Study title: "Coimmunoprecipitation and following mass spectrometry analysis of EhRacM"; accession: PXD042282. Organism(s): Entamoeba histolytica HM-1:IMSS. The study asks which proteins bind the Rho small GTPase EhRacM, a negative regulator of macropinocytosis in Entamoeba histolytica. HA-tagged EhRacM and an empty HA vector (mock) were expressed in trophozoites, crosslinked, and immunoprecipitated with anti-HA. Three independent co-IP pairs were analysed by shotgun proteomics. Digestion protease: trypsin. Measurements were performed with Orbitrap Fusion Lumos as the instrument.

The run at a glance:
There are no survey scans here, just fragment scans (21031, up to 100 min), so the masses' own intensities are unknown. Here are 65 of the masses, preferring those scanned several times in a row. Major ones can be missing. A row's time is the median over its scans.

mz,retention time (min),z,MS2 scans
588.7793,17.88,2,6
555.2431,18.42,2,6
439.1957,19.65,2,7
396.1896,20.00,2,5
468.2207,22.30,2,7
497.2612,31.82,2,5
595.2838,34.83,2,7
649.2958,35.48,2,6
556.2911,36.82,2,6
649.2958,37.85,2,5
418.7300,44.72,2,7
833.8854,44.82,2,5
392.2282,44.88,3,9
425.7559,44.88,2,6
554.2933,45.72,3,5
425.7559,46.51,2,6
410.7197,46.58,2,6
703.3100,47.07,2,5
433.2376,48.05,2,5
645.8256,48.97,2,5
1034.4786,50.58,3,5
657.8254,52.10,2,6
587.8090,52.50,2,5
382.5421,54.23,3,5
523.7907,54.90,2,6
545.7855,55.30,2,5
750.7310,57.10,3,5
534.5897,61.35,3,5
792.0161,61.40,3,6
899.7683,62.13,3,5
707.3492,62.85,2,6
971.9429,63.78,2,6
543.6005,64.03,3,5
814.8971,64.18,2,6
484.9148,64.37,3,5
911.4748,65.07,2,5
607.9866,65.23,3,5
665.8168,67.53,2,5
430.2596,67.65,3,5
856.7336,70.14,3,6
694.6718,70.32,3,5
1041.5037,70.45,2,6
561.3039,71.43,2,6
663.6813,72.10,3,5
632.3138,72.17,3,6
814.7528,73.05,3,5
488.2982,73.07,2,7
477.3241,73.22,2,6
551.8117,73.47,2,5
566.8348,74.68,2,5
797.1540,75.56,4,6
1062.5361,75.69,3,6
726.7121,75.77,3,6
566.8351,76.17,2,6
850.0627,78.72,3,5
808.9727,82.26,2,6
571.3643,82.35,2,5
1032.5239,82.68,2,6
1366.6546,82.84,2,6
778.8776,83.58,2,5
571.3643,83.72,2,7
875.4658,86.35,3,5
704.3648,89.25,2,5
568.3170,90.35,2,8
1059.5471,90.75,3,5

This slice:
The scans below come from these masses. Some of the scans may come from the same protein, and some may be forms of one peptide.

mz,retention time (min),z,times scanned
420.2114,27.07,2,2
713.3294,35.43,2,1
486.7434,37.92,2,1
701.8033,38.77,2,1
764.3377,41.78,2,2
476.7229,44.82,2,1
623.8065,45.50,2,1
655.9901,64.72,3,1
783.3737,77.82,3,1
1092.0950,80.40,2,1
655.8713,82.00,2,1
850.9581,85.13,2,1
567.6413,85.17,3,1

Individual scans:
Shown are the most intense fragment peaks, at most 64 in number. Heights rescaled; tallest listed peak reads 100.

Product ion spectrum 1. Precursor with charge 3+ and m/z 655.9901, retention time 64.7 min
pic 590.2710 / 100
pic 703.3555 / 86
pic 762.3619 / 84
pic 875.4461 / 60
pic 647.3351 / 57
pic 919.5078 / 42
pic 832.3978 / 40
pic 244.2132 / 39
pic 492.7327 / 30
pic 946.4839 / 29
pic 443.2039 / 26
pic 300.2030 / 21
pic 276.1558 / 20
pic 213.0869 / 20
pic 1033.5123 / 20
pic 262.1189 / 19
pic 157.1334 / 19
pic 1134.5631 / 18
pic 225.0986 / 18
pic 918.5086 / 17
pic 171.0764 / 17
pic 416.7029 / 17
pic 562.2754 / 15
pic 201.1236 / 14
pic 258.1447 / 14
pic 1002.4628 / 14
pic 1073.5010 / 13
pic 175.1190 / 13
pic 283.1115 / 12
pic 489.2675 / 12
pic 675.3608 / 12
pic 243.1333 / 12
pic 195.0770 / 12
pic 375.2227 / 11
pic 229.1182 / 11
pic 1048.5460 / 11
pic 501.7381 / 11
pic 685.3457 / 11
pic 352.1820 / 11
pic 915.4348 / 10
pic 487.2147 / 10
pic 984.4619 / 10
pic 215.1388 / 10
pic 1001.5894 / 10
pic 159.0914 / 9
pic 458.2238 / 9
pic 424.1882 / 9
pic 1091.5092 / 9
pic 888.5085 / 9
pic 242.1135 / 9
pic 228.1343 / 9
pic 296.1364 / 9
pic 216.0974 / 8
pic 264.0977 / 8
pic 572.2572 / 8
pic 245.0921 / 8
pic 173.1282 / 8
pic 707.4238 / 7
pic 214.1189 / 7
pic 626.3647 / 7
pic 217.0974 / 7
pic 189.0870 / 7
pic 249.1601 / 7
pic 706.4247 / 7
Best candidate: HSAFFIETSALDGTNVEK
ID confidence: 99%
Not ruled out: none in contention
Ions assigned:
m/z 590.2710: b5
m/z 703.3555: b6
m/z 762.3619: y7
m/z 875.4461: y8
m/z 647.3351: y6
m/z 832.3978: b7
m/z 946.4839: y9
m/z 443.2039: b4
m/z 276.1558: y2
m/z 1033.5123: y10
m/z 1134.5631: y11
m/z 225.0986: b2
m/z 171.0764: internal TS-18
m/z 416.7029: b7(2+)
m/z 562.2754: a5
m/z 201.1236: internal LD-28
m/z 258.1447: y2-18
m/z 1002.4628: b9-18
m/z 1073.5010: b10-18
m/z 489.2675: y4
m/z 675.3608: a6
m/z 243.1333: internal IE
m/z 375.2227: y3
m/z 229.1182: internal LD
m/z 501.7381: b9-18(2+)
m/z 685.3457: b6-18
m/z 352.1820: b6(2+)
m/z 915.4348: b8-18
m/z 215.1388: internal IE-28
m/z 458.2238: b8-18(2+)
m/z 1091.5092: b10
m/z 296.1364: b3
m/z 216.0974: internal TN
m/z 572.2572: b5-18
m/z 214.1189: internal NV
m/z 189.0870: internal TS

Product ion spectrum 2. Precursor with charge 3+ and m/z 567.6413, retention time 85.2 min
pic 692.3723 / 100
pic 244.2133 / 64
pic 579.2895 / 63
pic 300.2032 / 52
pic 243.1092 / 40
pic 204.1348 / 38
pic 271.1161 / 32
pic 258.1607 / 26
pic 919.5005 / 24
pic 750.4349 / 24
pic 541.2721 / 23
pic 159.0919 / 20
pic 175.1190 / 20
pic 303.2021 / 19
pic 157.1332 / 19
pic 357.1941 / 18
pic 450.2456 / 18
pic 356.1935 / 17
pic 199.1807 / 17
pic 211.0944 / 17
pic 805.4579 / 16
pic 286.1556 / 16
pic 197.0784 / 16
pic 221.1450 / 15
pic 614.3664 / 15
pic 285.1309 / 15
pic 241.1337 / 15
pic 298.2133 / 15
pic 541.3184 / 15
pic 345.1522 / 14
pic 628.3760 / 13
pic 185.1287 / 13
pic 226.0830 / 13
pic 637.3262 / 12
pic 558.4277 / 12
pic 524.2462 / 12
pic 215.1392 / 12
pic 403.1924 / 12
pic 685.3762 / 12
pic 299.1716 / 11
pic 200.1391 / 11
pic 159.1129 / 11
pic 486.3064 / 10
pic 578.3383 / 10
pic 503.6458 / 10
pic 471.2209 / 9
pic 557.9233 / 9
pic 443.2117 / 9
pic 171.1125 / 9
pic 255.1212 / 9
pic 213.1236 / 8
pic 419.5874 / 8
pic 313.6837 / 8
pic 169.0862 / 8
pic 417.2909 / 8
Best candidate: NQLQGIQNIIEQFR
ID confidence: 99%
Not ruled out: none in contention
Ions assigned:
m/z 692.3723: y5
m/z 579.2895: y4
m/z 243.1092: b2
m/z 919.5005: y7
m/z 541.2721: b5
m/z 175.1190: y1
m/z 450.2456: y3
m/z 356.1935: b3
m/z 805.4579: y6
m/z 226.0830: b2-17
m/z 637.3262: b6-17
m/z 524.2462: b5-17
m/z 299.1716: internal LQG

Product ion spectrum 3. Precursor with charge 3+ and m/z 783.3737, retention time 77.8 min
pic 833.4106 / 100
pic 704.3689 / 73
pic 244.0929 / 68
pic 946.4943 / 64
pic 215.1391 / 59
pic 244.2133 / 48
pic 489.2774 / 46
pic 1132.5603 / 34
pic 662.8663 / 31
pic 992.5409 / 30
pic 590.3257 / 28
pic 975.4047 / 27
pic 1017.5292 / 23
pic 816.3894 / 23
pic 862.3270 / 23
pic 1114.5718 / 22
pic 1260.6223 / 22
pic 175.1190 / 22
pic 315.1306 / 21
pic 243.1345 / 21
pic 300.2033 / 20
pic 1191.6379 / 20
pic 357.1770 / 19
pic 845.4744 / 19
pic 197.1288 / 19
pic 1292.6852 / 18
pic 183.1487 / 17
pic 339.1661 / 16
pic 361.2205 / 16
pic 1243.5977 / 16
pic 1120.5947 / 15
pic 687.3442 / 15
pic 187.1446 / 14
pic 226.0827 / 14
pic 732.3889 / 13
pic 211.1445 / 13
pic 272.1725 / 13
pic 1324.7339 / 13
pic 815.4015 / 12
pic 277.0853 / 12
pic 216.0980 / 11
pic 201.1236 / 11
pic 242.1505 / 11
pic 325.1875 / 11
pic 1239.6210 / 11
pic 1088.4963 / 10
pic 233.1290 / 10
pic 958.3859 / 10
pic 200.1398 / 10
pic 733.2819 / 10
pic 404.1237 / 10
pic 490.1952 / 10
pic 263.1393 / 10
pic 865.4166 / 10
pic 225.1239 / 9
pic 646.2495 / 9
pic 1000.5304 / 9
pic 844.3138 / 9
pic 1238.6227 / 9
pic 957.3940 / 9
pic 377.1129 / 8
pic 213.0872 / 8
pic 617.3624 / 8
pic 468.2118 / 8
Best candidate: EINEC[Carbamidomethyl]SELIQDALENTGASVR
ID confidence: 99%
Not ruled out: none in contention
Ions assigned:
m/z 833.4106: y8
m/z 704.3689: y7
m/z 244.0929: internal NE
m/z 946.4943: y9
m/z 215.1391: a2
m/z 489.2774: y5
m/z 1132.5603: y11
m/z 590.3257: y6
m/z 975.4047: b8
m/z 1017.5292: y10
m/z 816.3894: y8-17
m/z 862.3270: b7
m/z 1260.6223: y12
m/z 175.1190: y1
m/z 315.1306: internal QDA
m/z 243.1345: b2
m/z 357.1770: b3
m/z 339.1661: b3-18
m/z 361.2205: y3
m/z 1243.5977: y12-17
m/z 226.0827: internal NE-18
m/z 815.4015: y8-18
m/z 216.0980: internal NT
m/z 242.1505: internal IQ
m/z 1088.4963: b9
m/z 958.3859: b8-17
m/z 733.2819: b6
m/z 404.1237: internal NEC[Carbamidomethyl]
m/z 490.1952: internal C[Carbamidomethyl]SEL
m/z 225.1239: b2-18
m/z 646.2495: b5
m/z 844.3138: b7-18
m/z 957.3940: b8-18
m/z 377.1129: internal EC[Carbamidomethyl]S
m/z 468.2118: b4-18

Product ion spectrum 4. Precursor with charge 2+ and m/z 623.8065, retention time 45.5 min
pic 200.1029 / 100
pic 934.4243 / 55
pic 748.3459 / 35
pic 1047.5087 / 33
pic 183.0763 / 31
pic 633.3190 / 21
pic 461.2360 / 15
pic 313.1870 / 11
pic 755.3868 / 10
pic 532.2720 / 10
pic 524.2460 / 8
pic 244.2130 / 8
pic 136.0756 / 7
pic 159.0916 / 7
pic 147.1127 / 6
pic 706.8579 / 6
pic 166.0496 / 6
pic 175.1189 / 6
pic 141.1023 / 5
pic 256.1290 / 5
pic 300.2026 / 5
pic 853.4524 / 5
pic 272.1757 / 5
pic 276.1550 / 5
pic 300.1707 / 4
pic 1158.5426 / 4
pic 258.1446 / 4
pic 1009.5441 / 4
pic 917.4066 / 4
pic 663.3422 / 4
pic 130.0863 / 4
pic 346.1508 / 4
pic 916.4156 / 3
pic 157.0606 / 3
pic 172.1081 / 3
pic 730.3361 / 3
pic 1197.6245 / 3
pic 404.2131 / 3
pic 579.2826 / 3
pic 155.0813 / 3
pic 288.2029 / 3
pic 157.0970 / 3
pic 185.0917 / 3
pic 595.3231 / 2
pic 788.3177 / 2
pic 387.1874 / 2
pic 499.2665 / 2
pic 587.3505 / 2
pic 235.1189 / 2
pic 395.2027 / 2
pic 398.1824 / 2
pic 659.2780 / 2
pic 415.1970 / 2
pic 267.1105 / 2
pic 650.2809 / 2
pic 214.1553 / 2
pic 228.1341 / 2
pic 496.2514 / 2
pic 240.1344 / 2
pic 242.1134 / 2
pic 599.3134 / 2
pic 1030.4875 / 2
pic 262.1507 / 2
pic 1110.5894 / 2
Best candidate: AQIWDTAGQEK
ID confidence: 99%
Not ruled out: none in contention
Ions assigned:
m/z 200.1029: b2
m/z 934.4243: y8
m/z 748.3459: y7
m/z 1047.5087: y9
m/z 183.0763: b2-17
m/z 633.3190: y6
m/z 461.2360: y4
m/z 313.1870: b3
m/z 532.2720: y5
m/z 159.0916: imm. W
m/z 147.1127: y1
m/z 272.1757: internal IW-28
m/z 276.1550: y2
m/z 300.1707: internal IW
m/z 1158.5426: y10-17
m/z 258.1446: y2-18
m/z 917.4066: y8-17
m/z 130.0863: y1-17
m/z 916.4156: y8-18
m/z 172.1081: a2
m/z 730.3361: y7-18
m/z 404.2131: y3
m/z 579.2826: y10-18(2+)
m/z 387.1874: y3-17
m/z 499.2665: b4
m/z 415.1970: internal IWD
m/z 1030.4875: y9-17

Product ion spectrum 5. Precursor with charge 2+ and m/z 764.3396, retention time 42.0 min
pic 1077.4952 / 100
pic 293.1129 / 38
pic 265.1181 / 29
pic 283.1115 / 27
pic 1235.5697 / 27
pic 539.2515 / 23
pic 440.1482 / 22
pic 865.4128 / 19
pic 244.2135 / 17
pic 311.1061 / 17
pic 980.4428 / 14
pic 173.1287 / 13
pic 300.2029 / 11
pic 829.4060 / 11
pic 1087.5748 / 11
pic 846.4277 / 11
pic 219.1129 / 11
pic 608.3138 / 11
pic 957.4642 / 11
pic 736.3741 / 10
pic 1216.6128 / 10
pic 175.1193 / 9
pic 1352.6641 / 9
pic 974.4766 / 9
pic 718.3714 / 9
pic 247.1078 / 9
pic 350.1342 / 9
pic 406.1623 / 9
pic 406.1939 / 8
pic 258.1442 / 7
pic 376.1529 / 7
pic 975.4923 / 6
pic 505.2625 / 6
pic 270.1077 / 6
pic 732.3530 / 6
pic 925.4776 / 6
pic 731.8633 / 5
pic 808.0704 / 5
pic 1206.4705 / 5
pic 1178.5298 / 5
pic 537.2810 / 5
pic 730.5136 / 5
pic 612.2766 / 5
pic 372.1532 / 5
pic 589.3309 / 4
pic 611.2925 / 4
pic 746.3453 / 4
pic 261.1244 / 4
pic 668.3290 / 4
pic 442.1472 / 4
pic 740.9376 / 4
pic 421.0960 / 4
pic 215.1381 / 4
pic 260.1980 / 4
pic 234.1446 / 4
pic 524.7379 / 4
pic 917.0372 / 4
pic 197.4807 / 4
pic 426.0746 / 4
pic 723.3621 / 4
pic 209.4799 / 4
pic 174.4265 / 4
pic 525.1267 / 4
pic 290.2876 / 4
Best candidate: YEGTPDEQATNFR
ID confidence: 99%
Not ruled out: none in contention
Ions assigned:
m/z 1077.4952: y9
m/z 293.1129: b2
m/z 265.1181: a2
m/z 1235.5697: y11
m/z 539.2515: y9(2+)
m/z 865.4128: y7
m/z 980.4428: y8
m/z 608.3138: y5
m/z 736.3741: y6
m/z 175.1193: y1
m/z 350.1342: b3
m/z 537.2810: y4

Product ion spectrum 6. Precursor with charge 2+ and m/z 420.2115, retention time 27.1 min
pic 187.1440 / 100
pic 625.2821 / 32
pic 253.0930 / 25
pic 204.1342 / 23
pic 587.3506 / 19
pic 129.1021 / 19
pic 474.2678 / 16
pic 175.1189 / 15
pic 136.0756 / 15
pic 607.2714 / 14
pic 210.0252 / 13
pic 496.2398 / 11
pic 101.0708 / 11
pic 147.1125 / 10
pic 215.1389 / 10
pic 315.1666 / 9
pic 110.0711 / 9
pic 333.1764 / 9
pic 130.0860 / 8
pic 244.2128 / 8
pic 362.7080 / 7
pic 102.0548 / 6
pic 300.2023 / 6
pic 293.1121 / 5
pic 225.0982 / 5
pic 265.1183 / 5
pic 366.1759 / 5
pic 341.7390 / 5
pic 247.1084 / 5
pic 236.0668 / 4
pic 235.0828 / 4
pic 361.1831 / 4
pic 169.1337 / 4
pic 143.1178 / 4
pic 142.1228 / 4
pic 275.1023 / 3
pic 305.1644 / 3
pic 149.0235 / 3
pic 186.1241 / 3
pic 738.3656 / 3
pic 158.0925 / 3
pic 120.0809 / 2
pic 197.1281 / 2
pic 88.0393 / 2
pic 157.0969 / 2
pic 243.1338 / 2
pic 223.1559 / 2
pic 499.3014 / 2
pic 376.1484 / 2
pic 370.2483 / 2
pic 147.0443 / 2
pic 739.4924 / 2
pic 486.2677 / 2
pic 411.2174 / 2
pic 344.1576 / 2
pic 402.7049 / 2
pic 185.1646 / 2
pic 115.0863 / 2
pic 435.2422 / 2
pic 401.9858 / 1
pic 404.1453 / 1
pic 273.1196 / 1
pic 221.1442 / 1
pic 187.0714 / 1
Best candidate: TIEYEGK
ID confidence: 99%
Not ruled out: none in contention
Ions assigned:
m/z 187.1440: a2
m/z 625.2821: y5
m/z 204.1342: y2
m/z 129.1021: y1-18
m/z 136.0756: imm. Y
m/z 607.2714: y5-18
m/z 496.2398: y4
m/z 147.1125: y1
m/z 215.1389: b2
m/z 315.1666: y3-18
m/z 333.1764: y3
m/z 130.0860: y1-17
m/z 102.0548: imm. E
m/z 293.1121: internal EY
m/z 265.1183: internal EY-28
m/z 275.1023: internal EY-18
m/z 186.1241: y2-18
m/z 738.3656: y6
m/z 197.1281: b2-18
m/z 243.1338: internal IE
m/z 187.0714: internal EG

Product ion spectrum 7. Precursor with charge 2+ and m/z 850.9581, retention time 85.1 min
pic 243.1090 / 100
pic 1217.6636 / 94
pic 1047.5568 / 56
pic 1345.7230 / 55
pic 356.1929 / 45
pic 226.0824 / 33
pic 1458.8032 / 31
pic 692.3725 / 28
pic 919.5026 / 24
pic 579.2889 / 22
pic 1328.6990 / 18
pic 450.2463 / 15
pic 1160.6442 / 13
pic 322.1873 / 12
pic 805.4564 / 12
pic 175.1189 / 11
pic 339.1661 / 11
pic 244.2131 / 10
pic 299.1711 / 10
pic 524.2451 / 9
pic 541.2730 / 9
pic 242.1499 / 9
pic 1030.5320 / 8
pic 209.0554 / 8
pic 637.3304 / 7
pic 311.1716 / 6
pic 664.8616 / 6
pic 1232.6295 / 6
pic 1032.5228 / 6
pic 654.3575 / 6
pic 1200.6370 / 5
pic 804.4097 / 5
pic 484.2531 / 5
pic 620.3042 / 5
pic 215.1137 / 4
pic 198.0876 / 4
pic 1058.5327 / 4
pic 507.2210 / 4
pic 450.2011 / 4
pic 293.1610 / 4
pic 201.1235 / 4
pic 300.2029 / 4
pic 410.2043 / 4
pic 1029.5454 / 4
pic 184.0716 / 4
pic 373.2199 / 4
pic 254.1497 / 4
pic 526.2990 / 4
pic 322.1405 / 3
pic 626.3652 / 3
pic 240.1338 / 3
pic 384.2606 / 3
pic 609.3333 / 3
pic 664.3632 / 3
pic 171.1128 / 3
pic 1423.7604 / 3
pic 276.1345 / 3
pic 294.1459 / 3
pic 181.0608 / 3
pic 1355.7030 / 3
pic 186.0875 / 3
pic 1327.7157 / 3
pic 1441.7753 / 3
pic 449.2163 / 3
The same neutral mass as scan 2, in a different charge state and at about the same time. Recurring here: scan 2's b3, b5, y1, y3, y4, y5, y6 and y7.
Best candidate: NQLQGIQNIIEQFR
ID confidence: 99%
Not ruled out: none in contention
Ions assigned:
m/z 243.1090: b2
m/z 1217.6636: y10
m/z 1047.5568: y8
m/z 1345.7230: y11
m/z 356.1929: b3
m/z 226.0824: b2-17
m/z 1458.8032: y12
m/z 692.3725: y5
m/z 919.5026: y7
m/z 579.2889: y4
m/z 1328.6990: y11-17
m/z 450.2463: y3
m/z 1160.6442: y9
m/z 322.1873: y2
m/z 805.4564: y6
m/z 175.1189: y1
m/z 339.1661: b3-17
m/z 299.1711: internal LQG
m/z 524.2451: b5-17
m/z 541.2730: b5
m/z 242.1499: internal QL
m/z 1030.5320: y8-17
m/z 637.3304: b6-17
m/z 654.3575: b6
m/z 1200.6370: y10-17
m/z 484.2531: b4
m/z 215.1137: a2
m/z 1029.5454: y8-18
m/z 626.3652: a6
m/z 609.3333: y10(2+)
m/z 664.3632: y11-18(2+)
m/z 171.1128: internal GI
m/z 276.1345: internal QF
m/z 186.0875: internal QG
m/z 1327.7157: y11-18
m/z 1441.7753: y12-17

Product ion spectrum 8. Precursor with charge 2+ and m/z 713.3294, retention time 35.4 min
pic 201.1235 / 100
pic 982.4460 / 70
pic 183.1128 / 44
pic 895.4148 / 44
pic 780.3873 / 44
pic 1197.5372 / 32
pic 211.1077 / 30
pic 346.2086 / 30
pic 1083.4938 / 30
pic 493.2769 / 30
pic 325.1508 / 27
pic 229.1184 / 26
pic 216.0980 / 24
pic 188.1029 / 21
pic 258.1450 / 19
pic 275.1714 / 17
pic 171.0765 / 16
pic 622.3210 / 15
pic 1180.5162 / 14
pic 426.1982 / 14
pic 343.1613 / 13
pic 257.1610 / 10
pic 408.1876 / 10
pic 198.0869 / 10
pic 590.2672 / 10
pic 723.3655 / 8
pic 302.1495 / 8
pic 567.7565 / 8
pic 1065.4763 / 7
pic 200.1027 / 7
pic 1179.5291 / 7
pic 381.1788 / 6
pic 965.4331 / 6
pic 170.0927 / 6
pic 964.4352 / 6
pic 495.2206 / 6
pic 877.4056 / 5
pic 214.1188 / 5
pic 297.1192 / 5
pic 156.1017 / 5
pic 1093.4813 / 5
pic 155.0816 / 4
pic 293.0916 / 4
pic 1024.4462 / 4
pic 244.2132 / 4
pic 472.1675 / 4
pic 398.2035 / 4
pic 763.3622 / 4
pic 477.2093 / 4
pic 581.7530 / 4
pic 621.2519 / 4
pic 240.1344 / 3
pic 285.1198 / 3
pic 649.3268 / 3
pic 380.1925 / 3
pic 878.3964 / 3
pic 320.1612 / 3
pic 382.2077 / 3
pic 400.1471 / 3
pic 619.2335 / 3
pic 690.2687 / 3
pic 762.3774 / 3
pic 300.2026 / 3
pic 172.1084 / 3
Best candidate: EVNTSDGTEFAQK
ID confidence: 99%
Not ruled out: none in contention
Ions assigned:
m/z 201.1235: a2
m/z 982.4460: y9
m/z 895.4148: y8
m/z 780.3873: y7
m/z 1197.5372: y11
m/z 211.1077: b2-18
m/z 346.2086: y3
m/z 1083.4938: y10
m/z 493.2769: y4
m/z 325.1508: b3-18
m/z 229.1184: b2
m/z 216.0980: internal NT
m/z 188.1029: internal NT-28
m/z 258.1450: y2-17
m/z 275.1714: y2
m/z 622.3210: y5
m/z 1180.5162: y11-17
m/z 426.1982: b4-18
m/z 343.1613: b3
m/z 257.1610: y2-18
m/z 198.0869: internal NT-18
m/z 590.2672: y11-18(2+)
m/z 723.3655: y6
m/z 1065.4763: y10-18
m/z 200.1027: internal AQ
m/z 1179.5291: y11-18
m/z 965.4331: y9-18 13C
m/z 964.4352: y9-18
m/z 877.4056: y8-18
m/z 214.1188: internal VN
m/z 763.3622: y7-17
m/z 878.3964: y8-17
m/z 762.3774: y7-18
m/z 172.1084: internal AQ-28

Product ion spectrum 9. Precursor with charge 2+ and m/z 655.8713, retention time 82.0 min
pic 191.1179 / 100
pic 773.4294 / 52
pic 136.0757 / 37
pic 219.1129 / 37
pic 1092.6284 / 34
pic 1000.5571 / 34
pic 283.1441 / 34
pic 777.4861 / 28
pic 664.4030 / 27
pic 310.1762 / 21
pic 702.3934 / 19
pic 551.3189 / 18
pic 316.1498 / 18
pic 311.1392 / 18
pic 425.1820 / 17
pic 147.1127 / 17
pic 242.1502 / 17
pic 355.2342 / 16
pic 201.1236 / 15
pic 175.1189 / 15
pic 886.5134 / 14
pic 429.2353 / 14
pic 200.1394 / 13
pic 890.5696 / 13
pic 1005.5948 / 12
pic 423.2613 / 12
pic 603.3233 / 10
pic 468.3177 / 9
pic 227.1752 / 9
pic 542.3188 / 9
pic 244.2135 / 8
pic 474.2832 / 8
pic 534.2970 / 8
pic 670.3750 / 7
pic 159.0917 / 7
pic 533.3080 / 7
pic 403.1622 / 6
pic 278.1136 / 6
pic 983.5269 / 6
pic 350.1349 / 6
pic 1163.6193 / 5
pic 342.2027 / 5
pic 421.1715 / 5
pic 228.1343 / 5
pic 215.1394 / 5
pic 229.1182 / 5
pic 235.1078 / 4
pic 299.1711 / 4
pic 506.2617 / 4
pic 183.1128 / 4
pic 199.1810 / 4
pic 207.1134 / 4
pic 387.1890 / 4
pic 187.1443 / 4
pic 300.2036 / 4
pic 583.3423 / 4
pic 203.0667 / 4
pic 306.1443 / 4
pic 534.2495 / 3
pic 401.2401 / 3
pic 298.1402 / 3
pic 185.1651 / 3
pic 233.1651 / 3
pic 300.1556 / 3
Best candidate: AFSDLLIQIYK
ID confidence: 99%
Not ruled out: none in contention
Ions assigned:
m/z 191.1179: a2
m/z 136.0757: imm. Y
m/z 219.1129: b2
m/z 1092.6284: y9
m/z 777.4861: y6
m/z 664.4030: y5
m/z 310.1762: y2
m/z 551.3189: y4
m/z 316.1498: internal SDL
m/z 147.1127: y1
m/z 242.1502: internal IQ
m/z 355.2342: internal LIQ
m/z 201.1236: internal DL-28
m/z 429.2353: internal SDLL
m/z 890.5696: y7
m/z 1005.5948: y8
m/z 423.2613: y3
m/z 468.3177: internal LLIQ
m/z 227.1752: internal LL
m/z 534.2970: y4-17
m/z 533.3080: y4-18
m/z 403.1622: b4-18
m/z 350.1349: internal FSD
m/z 342.2027: internal DLL
m/z 421.1715: b4
m/z 229.1182: internal DL
m/z 235.1078: internal FS
m/z 199.1810: internal LL-28
m/z 207.1134: internal FS-28
m/z 203.0667: internal SD
m/z 306.1443: b3
m/z 298.1402: internal SDL-18
Likely co-fragmented peptide: FYNIAVEWLR, 2+, precursor 655.85. Ions: y1 175.1189, b2 311.1392, b3 425.1820, y3 474.2832, y4 603.3233, y5 702.3934, y6 773.4294, y7 886.5134, y8 1000.5571, y9 1163.6193

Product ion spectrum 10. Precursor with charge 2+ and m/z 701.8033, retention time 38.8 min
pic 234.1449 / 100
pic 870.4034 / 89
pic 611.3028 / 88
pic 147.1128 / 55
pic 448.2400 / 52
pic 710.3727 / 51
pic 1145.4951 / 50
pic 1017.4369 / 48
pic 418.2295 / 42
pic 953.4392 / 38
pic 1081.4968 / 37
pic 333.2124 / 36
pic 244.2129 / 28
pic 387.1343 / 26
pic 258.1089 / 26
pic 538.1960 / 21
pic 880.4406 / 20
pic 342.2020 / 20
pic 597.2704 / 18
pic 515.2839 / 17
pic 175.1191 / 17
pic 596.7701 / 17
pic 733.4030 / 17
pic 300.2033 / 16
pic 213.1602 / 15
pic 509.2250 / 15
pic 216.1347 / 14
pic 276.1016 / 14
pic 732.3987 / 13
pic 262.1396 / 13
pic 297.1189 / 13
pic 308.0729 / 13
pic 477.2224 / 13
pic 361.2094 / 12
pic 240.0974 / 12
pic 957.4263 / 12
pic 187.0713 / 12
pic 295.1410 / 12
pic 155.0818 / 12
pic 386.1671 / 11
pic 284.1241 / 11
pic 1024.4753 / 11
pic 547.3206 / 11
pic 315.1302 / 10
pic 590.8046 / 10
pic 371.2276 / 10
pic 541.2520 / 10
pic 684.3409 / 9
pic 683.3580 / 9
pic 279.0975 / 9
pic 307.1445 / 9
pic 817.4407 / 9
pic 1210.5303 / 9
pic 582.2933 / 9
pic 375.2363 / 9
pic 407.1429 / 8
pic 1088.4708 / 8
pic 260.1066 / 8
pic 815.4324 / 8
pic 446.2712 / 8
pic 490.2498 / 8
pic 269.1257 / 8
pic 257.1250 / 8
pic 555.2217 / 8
Best candidate: GAEGAM[Oxidation]C[Carbamidomethyl]VYDVSK
ID confidence: 99%
Not ruled out: none in contention
Ions assigned:
m/z 234.1449: y2
m/z 870.4034: y7
m/z 611.3028: y5
m/z 147.1128: y1
m/z 448.2400: y4
m/z 710.3727: y6
m/z 1145.4951: y10
m/z 1017.4369: y8
m/z 953.4392: y8-64
m/z 1081.4968: y10-64
m/z 333.2124: y3
m/z 258.1089: b3
m/z 538.1960: internal C[Carbamidomethyl]VYD
m/z 509.2250: y8(2+)
m/z 216.1347: y2-18
m/z 276.1016: internal GAM[Oxidation]
m/z 297.1189: b4-18
m/z 308.0729: internal M[Oxidation]C[Carbamidomethyl]
m/z 477.2224: y8-64(2+)
m/z 240.0974: b3-18
m/z 187.0713: internal EG
m/z 386.1671: b5
m/z 1024.4753: y9-64
m/z 315.1302: b4
m/z 279.0975: internal YD
m/z 407.1429: internal M[Oxidation]C[Carbamidomethyl]V
m/z 1088.4708: y9
m/z 260.1066: internal C[Carbamidomethyl]V

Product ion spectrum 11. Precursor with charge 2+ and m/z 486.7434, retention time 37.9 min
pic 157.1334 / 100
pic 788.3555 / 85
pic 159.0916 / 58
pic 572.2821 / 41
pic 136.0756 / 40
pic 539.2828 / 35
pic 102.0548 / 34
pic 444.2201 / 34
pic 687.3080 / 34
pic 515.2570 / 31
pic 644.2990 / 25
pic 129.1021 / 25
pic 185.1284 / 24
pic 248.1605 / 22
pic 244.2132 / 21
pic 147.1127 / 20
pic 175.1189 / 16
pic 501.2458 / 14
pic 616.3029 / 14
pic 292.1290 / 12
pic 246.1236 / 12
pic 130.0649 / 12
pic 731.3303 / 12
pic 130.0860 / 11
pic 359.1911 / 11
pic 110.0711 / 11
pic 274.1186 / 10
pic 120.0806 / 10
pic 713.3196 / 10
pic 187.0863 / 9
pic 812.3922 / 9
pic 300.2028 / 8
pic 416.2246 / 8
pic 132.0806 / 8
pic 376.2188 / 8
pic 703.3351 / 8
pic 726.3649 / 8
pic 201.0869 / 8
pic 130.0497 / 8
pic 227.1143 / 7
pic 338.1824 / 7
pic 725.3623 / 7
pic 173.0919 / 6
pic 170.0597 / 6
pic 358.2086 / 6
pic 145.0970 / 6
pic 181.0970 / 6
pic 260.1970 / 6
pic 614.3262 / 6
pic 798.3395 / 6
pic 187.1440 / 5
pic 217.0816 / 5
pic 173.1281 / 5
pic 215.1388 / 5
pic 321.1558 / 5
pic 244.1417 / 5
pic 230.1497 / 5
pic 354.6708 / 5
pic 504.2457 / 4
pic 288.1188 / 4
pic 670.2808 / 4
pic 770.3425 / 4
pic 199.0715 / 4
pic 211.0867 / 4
Best candidate: AITDAYYR
ID confidence: 99%
Not ruled out: none in contention
Ions assigned:
m/z 157.1334: a2
m/z 788.3555: y6
m/z 572.2821: y4
m/z 136.0756: imm. Y
m/z 687.3080: y5
m/z 185.1284: b2
m/z 175.1189: y1
m/z 501.2458: y3
m/z 338.1824: y2
m/z 321.1558: y2-17
m/z 288.1188: internal TDA
m/z 670.2808: y5-17
m/z 770.3425: y6-18

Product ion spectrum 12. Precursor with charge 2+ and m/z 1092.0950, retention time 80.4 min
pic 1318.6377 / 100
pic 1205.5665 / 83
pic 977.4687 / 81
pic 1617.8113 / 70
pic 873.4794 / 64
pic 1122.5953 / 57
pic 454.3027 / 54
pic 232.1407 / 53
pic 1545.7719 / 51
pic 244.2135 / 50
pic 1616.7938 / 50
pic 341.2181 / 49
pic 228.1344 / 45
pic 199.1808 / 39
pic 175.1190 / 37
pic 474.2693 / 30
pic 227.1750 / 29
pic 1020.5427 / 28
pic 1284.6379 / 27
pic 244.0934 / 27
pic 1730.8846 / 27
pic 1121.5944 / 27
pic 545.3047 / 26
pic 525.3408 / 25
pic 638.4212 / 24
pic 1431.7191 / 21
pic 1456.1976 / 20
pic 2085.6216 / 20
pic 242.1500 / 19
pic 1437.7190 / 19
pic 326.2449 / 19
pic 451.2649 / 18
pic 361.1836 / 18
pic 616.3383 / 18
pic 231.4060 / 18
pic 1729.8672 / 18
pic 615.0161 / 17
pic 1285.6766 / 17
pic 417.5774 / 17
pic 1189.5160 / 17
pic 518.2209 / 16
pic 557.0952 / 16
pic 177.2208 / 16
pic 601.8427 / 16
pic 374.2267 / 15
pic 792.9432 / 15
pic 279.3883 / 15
Best candidate: LIVQLANIINNPQGEDIYR
ID confidence: 99%
Not ruled out: none in contention
Ions assigned:
m/z 1318.6377: y11
m/z 1205.5665: y10
m/z 977.4687: y8
m/z 454.3027: b4
m/z 1545.7719: y13
m/z 1616.7938: y14
m/z 341.2181: internal IVQ
m/z 228.1344: internal VQ
m/z 199.1808: a2
m/z 175.1190: y1
m/z 227.1750: b2
m/z 1730.8846: y15 13C
m/z 638.4212: b6
m/z 1431.7191: y12
m/z 242.1500: internal QL
m/z 326.2449: b3
m/z 451.2649: y3
m/z 1729.8672: y15

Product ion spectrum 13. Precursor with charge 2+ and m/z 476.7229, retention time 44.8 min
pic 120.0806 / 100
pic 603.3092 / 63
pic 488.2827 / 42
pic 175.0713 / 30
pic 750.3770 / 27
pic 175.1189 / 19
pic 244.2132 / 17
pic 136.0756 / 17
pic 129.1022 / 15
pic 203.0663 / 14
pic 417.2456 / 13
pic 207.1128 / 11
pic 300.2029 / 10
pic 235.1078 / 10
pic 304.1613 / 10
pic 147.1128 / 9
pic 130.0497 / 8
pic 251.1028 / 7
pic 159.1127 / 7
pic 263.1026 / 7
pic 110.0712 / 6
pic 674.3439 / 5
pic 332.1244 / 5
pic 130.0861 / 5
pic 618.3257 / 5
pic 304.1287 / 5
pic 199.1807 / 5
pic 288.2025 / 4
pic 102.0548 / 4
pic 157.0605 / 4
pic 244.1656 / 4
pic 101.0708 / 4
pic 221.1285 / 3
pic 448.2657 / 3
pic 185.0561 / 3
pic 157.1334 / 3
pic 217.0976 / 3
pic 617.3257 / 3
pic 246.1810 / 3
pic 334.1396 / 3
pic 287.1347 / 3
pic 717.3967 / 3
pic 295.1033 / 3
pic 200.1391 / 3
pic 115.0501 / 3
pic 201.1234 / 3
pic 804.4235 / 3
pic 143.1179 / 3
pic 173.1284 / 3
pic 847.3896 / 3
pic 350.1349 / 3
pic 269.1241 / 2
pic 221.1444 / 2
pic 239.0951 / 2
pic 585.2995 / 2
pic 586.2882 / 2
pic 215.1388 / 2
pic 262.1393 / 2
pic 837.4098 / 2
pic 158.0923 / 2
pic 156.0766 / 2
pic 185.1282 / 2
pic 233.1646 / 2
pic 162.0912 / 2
Best candidate: DSFDAIER
ID confidence: 99%
Not ruled out: none in contention
Ions assigned:
m/z 120.0806: imm. F
m/z 603.3092: y5
m/z 488.2827: y4
m/z 175.0713: a2
m/z 750.3770: y6
m/z 175.1189: y1
m/z 203.0663: b2
m/z 417.2456: y3
m/z 207.1128: internal SF-28
m/z 235.1078: internal SF
m/z 304.1613: y2
m/z 263.1026: internal FD
m/z 332.1244: b3-18
m/z 102.0548: imm. E
m/z 185.0561: b2-18
m/z 157.1334: internal AI-28
m/z 217.0976: internal SF-18
m/z 334.1396: internal FDA
m/z 287.1347: y2-17
m/z 350.1349: b3
m/z 585.2995: y5-18
m/z 586.2882: y5-17
m/z 837.4098: y7
m/z 158.0923: y1-17
m/z 185.1282: internal AI

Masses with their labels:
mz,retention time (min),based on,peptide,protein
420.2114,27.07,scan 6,TIEYEGK,Rab family GTPase (C4M2S0)
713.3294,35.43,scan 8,EVNTSDGTEFAQK,Rab family GTPase (C4M2S0)
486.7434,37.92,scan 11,AITDAYYR,Rab family GTPase (C4M2S0)
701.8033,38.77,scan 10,GAEGAM[Oxidation]C[Carbamidomethyl]VYDVSK,Rab family GTPase (C4M2S0)
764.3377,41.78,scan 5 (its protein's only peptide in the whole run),YEGTPDEQATNFR,"Co-chaperone protein, putative (C4M713) (rests on one peptide)"
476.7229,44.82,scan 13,DSFDAIER,Rab family GTPase (C4M2S0)
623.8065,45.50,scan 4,AQIWDTAGQEK,Rab family GTPase (C4M2S0)
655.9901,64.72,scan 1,HSAFFIETSALDGTNVEK,Rab family GTPase (C4M2S0)
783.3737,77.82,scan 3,EINEC[Carbamidomethyl]SELIQDALENTGASVR,VHS domain-containing protein (C4LZV9)
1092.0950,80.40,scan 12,LIVQLANIINNPQGEDIYR,VHS domain-containing protein (C4LZV9)
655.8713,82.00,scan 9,AFSDLLIQIYK,Rab family GTPase (C4M2S0)
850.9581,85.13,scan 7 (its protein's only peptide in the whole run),NQLQGIQNIIEQFR,"Syntaxin, putative (A0A8U0WNX3) (rests on one peptide)"
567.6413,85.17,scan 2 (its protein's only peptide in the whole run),NQLQGIQNIIEQFR,"Syntaxin, putative (A0A8U0WNX3) (rests on one peptide)"

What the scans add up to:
- Scans 1, 4, 6, 8, 9, 10, 11 and 13: 8 peptides of Rab family GTPase (EHI_161030, C4M2S0). These scans cover residues 49-55, 59-69, 72-92, 94-101 and 130-171 of its 212 residues.
- Scans 3 and 12: 2 peptides of VHS domain-containing protein (EHI_194470, C4LZV9). These scans cover residues 180-200 and 248-266 of its 395 residues.